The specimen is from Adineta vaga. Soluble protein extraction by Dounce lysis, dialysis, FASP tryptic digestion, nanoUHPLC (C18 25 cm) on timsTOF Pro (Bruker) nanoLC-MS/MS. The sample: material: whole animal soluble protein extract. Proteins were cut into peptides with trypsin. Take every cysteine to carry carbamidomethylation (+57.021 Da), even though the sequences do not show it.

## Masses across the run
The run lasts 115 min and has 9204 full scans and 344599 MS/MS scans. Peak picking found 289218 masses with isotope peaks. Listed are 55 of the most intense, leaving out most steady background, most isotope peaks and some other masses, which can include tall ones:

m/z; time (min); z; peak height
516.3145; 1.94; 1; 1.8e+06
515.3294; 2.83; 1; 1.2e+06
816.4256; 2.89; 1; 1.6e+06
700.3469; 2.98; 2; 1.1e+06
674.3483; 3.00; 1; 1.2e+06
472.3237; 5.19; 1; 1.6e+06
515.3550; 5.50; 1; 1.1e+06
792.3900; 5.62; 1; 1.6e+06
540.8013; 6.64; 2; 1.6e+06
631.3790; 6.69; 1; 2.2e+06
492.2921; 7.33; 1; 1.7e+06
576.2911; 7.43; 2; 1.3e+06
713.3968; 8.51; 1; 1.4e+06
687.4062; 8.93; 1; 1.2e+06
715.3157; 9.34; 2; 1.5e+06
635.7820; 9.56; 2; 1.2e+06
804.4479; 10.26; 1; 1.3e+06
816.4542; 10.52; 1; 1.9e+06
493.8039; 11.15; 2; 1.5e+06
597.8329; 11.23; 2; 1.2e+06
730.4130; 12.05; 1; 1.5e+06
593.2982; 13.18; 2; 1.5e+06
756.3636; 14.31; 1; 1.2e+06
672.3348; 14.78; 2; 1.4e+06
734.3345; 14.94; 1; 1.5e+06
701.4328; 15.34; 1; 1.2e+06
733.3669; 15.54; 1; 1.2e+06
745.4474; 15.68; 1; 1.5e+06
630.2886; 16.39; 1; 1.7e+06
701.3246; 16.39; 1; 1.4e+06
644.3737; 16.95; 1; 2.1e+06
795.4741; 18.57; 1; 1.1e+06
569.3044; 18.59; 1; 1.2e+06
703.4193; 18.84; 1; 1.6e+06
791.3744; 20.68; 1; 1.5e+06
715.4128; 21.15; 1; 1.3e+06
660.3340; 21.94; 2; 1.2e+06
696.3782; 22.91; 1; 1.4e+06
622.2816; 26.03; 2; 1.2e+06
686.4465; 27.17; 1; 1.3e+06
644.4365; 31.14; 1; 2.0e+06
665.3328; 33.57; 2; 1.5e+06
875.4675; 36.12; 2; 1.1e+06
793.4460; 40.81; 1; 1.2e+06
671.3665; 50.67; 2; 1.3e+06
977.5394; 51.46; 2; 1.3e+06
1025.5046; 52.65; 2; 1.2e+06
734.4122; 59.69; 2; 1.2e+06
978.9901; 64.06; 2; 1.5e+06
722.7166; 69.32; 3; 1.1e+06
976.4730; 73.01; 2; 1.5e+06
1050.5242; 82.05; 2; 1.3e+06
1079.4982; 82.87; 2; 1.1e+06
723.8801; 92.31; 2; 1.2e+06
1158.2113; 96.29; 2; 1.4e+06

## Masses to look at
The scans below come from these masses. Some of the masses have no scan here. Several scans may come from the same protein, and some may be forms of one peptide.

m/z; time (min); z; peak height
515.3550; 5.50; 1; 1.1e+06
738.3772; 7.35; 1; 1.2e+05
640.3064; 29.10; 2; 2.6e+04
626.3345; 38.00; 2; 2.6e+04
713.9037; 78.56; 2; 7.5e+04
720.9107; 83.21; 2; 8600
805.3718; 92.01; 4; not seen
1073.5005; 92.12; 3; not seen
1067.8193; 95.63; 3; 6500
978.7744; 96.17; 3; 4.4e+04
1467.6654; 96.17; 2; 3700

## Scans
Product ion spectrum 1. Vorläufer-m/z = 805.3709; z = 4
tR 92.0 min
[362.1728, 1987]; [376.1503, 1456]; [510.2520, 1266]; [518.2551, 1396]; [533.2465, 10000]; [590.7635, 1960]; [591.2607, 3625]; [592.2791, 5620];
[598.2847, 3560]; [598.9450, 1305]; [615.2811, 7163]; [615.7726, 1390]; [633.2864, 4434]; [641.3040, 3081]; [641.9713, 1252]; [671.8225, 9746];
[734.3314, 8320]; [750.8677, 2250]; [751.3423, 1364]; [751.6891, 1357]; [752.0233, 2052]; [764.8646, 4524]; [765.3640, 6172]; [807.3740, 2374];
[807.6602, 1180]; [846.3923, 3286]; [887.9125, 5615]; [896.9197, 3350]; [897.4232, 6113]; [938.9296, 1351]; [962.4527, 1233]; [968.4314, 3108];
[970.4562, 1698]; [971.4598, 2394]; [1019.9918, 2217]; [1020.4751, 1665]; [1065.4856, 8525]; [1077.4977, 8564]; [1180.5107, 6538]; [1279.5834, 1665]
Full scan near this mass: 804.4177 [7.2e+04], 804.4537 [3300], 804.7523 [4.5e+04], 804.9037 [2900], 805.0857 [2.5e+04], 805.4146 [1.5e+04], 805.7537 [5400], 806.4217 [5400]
Proposed peptide: QREHEATFTEIWYTFVDPYATDVDER (0.99)
Assignments:
internal FVD 362.1728
internal DPY 376.1503
b12^3+ 510.2520
y4 518.2551
y9^2+ 533.2465
y10^2+ 590.7635
internal EIWY 592.2791
b14^3+ 598.2847
b10^2+ 615.2811
y5 633.2864
b11^2+ 671.8225
y6 734.3314
b6 751.3423
b12^2+ 764.8646
b12^2+ iso1 765.3640
b13^2+ 846.3923
b14-H2O^2+ 887.9125
b14^2+ 896.9197
b14^2+ iso1 897.4232
y15^2+ 938.9296
y8 968.4314
b15^2+ 970.4562
b16^2+ 1019.9918
y9 1065.4856
b17^2+ 1077.4977
y10 1180.5107
y11 1279.5834

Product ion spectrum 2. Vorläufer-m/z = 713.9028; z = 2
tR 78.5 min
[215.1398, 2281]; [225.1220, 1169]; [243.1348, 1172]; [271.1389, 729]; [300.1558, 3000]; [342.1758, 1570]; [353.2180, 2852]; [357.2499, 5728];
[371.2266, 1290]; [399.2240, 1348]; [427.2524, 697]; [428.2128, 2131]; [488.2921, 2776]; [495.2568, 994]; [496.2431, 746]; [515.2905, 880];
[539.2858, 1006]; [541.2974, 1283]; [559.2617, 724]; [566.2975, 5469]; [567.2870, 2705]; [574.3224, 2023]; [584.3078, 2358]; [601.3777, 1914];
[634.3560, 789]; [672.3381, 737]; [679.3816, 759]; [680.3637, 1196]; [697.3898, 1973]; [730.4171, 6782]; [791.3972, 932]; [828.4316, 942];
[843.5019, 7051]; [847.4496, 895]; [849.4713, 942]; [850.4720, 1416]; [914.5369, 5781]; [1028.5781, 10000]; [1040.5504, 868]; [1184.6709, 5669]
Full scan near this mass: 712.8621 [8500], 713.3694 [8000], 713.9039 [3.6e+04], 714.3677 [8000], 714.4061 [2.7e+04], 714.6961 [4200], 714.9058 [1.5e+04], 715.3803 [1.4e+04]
Proposed peptide: ELGVNAIELMPIK (0.99)
Assignments:
a2 215.1398
b2-H2O 225.1220
b2 243.1348
internal GVN 271.1389
b3 300.1558
internal GVNA 342.1758
y3 357.2499
a4 371.2266
b4 399.2240
internal AIEL 427.2524
internal NAIE 428.2128
y4 488.2921
b5-H2O 495.2568
b5-NH3 496.2431
b6-H2O 566.2975
b6 584.3078
y5 601.3777
b7-H2O 679.3816
b7-NH3 680.3637
b7 697.3898
y6 730.4171
y7 843.5019
y8 914.5369
y9 1028.5781
y11 1184.6709

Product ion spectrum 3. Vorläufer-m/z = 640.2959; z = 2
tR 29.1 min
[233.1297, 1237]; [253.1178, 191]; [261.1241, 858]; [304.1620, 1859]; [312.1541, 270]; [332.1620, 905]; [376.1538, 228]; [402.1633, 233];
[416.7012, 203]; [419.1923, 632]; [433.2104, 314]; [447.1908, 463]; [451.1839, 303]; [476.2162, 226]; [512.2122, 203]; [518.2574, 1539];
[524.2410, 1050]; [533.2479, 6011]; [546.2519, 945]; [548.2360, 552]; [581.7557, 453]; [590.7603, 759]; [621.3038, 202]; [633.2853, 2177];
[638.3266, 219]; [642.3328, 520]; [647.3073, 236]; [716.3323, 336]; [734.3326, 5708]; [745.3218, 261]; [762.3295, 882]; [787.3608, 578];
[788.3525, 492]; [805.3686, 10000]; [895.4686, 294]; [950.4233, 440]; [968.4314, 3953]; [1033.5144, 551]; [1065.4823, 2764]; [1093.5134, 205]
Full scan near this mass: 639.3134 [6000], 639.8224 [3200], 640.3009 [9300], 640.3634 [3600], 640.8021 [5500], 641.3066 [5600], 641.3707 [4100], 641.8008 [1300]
Relative to scan 1, this peptide measures about 1938.88 Da lighter. Shared peaks include that scan's y4, y5, y6, y8, y9, y9^2+ and y10^2+.
Proposed peptide: VDPYATDVDER (0.99)
Assignments:
internal PY-CO 233.1297
internal PY 261.1241
y2 304.1620
b3 312.1541
internal PYA 332.1620
internal DPY 376.1538
y3-NH3 402.1633
y3 419.1923
internal PYAT 433.2104
internal DPYA 447.1908
internal YATD 451.1839
y4 518.2574
y9-H2O^2+ 524.2410
y9^2+ 533.2479
b5 546.2519
internal PYATD 548.2360
y10-H2O^2+ 581.7557
y10^2+ 590.7603
y5 633.2853
b6 647.3073
y6-H2O 716.3323
y6 734.3326
b7 762.3295
y7-H2O 787.3608
y7-NH3 788.3525
y7 805.3686
y8-H2O 950.4233
y8 968.4314
y9 1065.4823

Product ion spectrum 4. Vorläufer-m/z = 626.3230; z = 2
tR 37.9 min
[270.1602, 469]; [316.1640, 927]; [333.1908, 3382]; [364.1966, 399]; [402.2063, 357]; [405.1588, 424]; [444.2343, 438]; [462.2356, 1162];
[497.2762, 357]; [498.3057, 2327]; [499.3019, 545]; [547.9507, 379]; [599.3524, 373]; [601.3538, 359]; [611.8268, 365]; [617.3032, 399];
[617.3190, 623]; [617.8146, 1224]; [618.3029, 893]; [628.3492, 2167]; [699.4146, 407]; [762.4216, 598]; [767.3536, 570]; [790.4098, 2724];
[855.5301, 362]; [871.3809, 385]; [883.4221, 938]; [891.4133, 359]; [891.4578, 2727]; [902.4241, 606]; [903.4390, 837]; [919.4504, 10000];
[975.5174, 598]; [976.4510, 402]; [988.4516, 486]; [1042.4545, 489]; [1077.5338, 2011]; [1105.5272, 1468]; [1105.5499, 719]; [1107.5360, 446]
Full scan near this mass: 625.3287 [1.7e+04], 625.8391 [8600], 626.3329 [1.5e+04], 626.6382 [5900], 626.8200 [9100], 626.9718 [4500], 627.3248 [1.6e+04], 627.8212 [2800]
Proposed peptide: RIIDEYEWK (0.70); alternatively something unlisted (0.30)
Assignments:
y2-NH3 316.1640
y2 333.1908
y3 462.2356
b4 498.3057
precursor-H2O^2+ 617.3190
precursor-NH3^2+ 617.8146
b6 790.4098
a7 891.4578
b7-NH3 902.4241
b7 919.4504
y8-H2O 1077.5338
b8 1105.5272

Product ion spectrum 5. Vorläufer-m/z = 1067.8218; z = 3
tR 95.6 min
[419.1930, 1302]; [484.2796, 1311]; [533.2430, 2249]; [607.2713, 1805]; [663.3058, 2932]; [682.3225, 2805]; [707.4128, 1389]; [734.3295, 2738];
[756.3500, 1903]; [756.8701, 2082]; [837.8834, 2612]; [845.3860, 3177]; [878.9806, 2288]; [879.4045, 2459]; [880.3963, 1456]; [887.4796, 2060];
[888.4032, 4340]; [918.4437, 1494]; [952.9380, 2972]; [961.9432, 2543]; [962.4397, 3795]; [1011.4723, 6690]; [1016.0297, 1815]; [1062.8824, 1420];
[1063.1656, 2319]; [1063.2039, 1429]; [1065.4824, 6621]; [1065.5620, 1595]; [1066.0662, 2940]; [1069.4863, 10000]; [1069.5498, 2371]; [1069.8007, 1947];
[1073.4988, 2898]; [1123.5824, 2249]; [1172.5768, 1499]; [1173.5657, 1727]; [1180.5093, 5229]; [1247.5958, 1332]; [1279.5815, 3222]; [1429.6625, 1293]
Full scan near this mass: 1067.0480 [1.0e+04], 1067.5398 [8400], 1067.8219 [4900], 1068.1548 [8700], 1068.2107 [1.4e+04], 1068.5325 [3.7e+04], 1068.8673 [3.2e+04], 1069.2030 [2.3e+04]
Against scan 1, the neutral mass is about 17.01 Da lighter. Shared peaks include scan 1's y9, y9^2+, y10 and y11. Shifted by that mass, divided by the ion's charge: scan 1's b6 to 734.3295, b11^2+ to 663.3058, b12^2+ to 756.3500, b13^2+ to 837.8834, b14^2+ to 888.4032.
Proposed peptide: [Gln->pyro-Glu]-QREHEATFTEIWYTFVDPYATDVDER (0.90)
Assignments:
y3 419.1930
y9^2+ 533.2430
b11^2+ 663.3058
b6 734.3295
b12^2+ 756.3500
b13^2+ 837.8834
b14-H2O^2+ 879.4045
b14^2+ 888.4032
b15-H2O^2+ 952.9380
b15^2+ 961.9432
b15^2+ iso1 962.4397
b16^2+ 1011.4723
y9 1065.4824
y10 1180.5093
y11 1279.5815
Another precursor seems to contribute: ILEQILIHQPDLCSLQEVDIYDCFLK (3+), giving b4 484.2796, y5 682.3225, y6 845.3860, y8 1073.4988, y11 1429.6625

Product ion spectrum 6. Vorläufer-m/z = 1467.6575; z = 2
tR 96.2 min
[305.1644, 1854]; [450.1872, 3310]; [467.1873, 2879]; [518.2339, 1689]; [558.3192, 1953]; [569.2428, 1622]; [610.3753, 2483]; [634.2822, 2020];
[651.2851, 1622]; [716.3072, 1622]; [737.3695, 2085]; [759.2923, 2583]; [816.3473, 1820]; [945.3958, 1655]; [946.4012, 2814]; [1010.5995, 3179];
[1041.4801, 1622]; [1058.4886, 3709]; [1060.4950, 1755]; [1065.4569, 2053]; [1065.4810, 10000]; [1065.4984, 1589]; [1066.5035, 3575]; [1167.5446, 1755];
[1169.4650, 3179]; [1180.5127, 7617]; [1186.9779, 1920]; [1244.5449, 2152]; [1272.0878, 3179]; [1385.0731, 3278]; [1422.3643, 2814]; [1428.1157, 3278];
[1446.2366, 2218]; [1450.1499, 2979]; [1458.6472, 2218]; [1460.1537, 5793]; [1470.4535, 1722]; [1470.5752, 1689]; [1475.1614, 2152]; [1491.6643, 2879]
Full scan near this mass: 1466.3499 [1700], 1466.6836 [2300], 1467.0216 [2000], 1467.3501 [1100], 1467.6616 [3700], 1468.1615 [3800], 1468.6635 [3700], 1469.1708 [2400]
Against scan 1, the neutral mass is about 284.15 Da lighter. The peaks in common include scan 1's y9 and y10. Shifted by that mass: scan 1's b6 to 467.1873 (b4 here).
Proposed peptide: EHEATFTEIWYTFVDPYATDVDER (0.90)
Assignments:
b4 467.1873
y6-H2O 716.3072
b7 816.3473
b8 945.3958
b9 1058.4886
y9 1065.4810
y10 1180.5127
b10 1244.5449
precursor-H2O^2+ 1458.6472

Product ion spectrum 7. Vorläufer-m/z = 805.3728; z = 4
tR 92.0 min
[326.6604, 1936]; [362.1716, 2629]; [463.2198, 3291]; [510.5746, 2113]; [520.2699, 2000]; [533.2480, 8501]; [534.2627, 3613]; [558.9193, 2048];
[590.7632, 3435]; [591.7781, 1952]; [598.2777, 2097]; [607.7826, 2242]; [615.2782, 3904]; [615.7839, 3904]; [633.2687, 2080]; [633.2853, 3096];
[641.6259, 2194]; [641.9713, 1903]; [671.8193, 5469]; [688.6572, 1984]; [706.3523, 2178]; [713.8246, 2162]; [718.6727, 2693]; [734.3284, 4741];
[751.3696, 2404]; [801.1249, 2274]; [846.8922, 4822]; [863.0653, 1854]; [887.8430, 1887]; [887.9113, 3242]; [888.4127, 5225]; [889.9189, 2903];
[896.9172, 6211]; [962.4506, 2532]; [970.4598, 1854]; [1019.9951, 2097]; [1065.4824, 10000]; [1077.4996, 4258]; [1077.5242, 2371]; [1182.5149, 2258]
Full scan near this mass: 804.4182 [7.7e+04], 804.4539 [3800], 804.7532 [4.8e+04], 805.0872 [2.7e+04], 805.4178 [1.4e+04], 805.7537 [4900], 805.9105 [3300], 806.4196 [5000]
The same precursor as scan 1 and at about the same time. The peaks in common include scan 1's b15^2+, b16^2+, b17^2+, y5, y6, y9, y9^2+ and y10^2+.
Proposed peptide: QREHEATFTEIWYTFVDPYATDVDER (0.90)
Assignments:
internal FVD 362.1716
internal TFVD 463.2198
y9^2+ 533.2480
y10^2+ 590.7632
b14^3+ 598.2777
b10^2+ 615.2782
b10^2+ iso1 615.7839
y5 633.2853
b11^2+ 671.8193
y12^2+ 713.8246
b17^3+ 718.6727
y6 734.3284
precursor-NH3^4+ 801.1249
b14-H2O^2+ 887.9113
b14-NH3^2+ 888.4127
b14^2+ 896.9172
b15^2+ 970.4598
b16^2+ 1019.9951
y9 1065.4824
b17^2+ 1077.4996

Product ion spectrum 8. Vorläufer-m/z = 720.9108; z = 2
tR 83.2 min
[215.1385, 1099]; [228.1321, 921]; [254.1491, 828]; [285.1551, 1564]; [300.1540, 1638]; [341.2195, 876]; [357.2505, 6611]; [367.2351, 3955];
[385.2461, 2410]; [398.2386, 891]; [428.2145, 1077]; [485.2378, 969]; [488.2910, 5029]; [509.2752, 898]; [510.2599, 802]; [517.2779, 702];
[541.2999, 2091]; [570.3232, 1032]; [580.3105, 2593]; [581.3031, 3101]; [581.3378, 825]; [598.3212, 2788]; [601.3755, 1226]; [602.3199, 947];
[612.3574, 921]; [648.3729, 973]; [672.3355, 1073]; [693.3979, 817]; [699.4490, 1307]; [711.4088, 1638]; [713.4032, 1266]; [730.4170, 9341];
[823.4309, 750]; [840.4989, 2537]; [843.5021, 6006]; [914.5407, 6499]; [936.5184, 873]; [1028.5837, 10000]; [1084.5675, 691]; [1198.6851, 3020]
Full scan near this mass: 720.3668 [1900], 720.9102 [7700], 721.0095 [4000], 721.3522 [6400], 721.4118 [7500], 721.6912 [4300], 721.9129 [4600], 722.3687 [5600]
Proposed peptide: no confident match

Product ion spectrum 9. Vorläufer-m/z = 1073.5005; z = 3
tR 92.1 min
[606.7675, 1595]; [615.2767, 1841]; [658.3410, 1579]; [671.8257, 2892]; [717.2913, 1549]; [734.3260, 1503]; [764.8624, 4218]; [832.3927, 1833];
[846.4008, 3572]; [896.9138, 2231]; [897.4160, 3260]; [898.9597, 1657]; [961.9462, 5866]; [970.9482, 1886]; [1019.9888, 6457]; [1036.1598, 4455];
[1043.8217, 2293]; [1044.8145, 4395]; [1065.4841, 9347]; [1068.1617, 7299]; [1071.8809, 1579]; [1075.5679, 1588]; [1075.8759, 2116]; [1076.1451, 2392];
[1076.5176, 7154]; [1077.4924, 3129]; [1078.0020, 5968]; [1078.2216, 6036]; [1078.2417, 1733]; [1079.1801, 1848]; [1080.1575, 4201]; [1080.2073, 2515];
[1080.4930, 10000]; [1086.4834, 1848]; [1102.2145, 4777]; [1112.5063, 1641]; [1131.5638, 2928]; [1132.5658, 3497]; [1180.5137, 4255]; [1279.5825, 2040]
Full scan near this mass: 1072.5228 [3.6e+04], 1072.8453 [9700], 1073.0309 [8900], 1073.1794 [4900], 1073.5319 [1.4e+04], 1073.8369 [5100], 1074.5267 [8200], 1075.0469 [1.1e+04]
The same neutral mass as scan 7, at another charge and at about the same time. Recurring here: scan 7's b10^2+, b11^2+, b14^2+, b16^2+, b17^2+, y6 and y9.
Proposed peptide: QREHEATFTEIWYTFVDPYATDVDER (0.90)
Assignments:
b10-NH3^2+ 606.7675
b10^2+ 615.2767
b11^2+ 671.8257
y6-NH3 717.2913
y6 734.3260
b12^2+ 764.8624
b13^2+ 846.4008
b14^2+ 896.9138
b14^2+ iso1 897.4160
b15-NH3^2+ 961.9462
b16^2+ 1019.9888
y9 1065.4841
b17^2+ 1077.4924
b17^2+ iso1 1078.0020
y10 1180.5137
y11 1279.5825

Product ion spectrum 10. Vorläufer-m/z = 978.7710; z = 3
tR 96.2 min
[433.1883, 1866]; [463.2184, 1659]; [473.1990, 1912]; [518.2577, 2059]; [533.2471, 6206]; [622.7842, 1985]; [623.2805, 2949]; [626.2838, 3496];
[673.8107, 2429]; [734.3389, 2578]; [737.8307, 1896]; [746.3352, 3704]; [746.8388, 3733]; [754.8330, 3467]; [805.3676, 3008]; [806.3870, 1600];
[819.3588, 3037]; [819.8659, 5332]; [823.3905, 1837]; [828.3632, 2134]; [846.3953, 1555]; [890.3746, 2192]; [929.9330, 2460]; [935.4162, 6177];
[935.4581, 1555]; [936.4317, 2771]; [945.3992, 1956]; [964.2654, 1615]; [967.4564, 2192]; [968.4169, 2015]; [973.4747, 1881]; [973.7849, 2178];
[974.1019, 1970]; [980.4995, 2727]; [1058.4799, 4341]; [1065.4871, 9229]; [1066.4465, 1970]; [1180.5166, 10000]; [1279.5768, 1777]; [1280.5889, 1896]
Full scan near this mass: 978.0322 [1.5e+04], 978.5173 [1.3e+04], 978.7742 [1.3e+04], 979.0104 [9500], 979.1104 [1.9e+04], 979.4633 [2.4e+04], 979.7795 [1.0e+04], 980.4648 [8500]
The same neutral mass as scan 6, at another charge and at about the same time. Recurring here: that scan's b8, b9, y9 and y10.
Proposed peptide: EHEATFTEIWYTFVDPYATDVDER (0.90)
Assignments:
internal TFVD 463.2184
b8^2+ 473.1990
y4 518.2577
y9^2+ 533.2471
b10^2+ 622.7842
b10^2+ iso1 623.2805
y6 734.3389
b12^2+ 754.8330
y7 805.3676
b13-H2O^2+ 819.3588
b13-H2O^2+ iso1 819.8659
b13^2+ 828.3632
y15-H2O^2+ 929.9330
b15^2+ 935.4162
b8 945.3992
y8 968.4169
b9 1058.4799
y9 1065.4871
y10 1180.5166
y11 1279.5768
y11 iso1 1280.5889

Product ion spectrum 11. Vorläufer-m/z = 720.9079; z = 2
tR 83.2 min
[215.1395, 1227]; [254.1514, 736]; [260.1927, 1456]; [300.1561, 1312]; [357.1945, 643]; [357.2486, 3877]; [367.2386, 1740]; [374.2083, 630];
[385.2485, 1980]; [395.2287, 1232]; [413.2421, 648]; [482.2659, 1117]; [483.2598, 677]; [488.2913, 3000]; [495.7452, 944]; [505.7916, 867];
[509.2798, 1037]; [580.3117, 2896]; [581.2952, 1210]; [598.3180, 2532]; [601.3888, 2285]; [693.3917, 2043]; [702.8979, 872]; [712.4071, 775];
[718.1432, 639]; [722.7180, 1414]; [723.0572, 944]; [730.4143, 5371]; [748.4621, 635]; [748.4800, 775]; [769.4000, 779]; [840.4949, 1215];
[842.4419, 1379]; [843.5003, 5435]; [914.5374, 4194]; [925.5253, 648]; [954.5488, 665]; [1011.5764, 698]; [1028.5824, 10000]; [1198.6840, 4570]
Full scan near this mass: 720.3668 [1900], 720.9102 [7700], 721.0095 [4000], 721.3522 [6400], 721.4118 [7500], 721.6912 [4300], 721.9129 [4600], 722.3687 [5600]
Proposed peptide: no peptide assigned

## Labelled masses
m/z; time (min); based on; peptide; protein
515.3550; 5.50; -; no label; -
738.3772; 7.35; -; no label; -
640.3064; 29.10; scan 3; VDPYATDVDER; Glycosyl hydrolase family 13 catalytic domain-containing protein (A0A813N6P2)
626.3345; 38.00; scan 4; RIIDEYEWK (uncertain); Glycosyl hydrolase family 13 catalytic domain-containing protein (A0A813N6P2), if the peptide is right
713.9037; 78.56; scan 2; ELGVNAIELMPIK; Glycosyl hydrolase family 13 catalytic domain-containing protein (A0A813N6P2)
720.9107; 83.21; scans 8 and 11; no label; -
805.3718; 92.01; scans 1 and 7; QREHEATFTEIWYTFVDPYATDVDER; Glycosyl hydrolase family 13 catalytic domain-containing protein (A0A813N6P2)
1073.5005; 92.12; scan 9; QREHEATFTEIWYTFVDPYATDVDER; Glycosyl hydrolase family 13 catalytic domain-containing protein (A0A813N6P2)
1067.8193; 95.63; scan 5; [Gln->pyro-Glu]-QREHEATFTEIWYTFVDPYATDVDER; Glycosyl hydrolase family 13 catalytic domain-containing protein (A0A813N6P2)
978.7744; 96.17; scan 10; EHEATFTEIWYTFVDPYATDVDER; Glycosyl hydrolase family 13 catalytic domain-containing protein (A0A813N6P2)
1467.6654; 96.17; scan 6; EHEATFTEIWYTFVDPYATDVDER; Glycosyl hydrolase family 13 catalytic domain-containing protein (A0A813N6P2)

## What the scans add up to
- Scans 1, 2, 3, 5, 6, 7, 9 and 10: 4 peptides of Glycosyl hydrolase family 13 catalytic domain-containing protein (EDS130_LOCUS1055, A0A813N6P2, Adineta ricciae). These scans cover residues 110-135 and 209-221 of its 694 residues. Scan 4 may belong here too.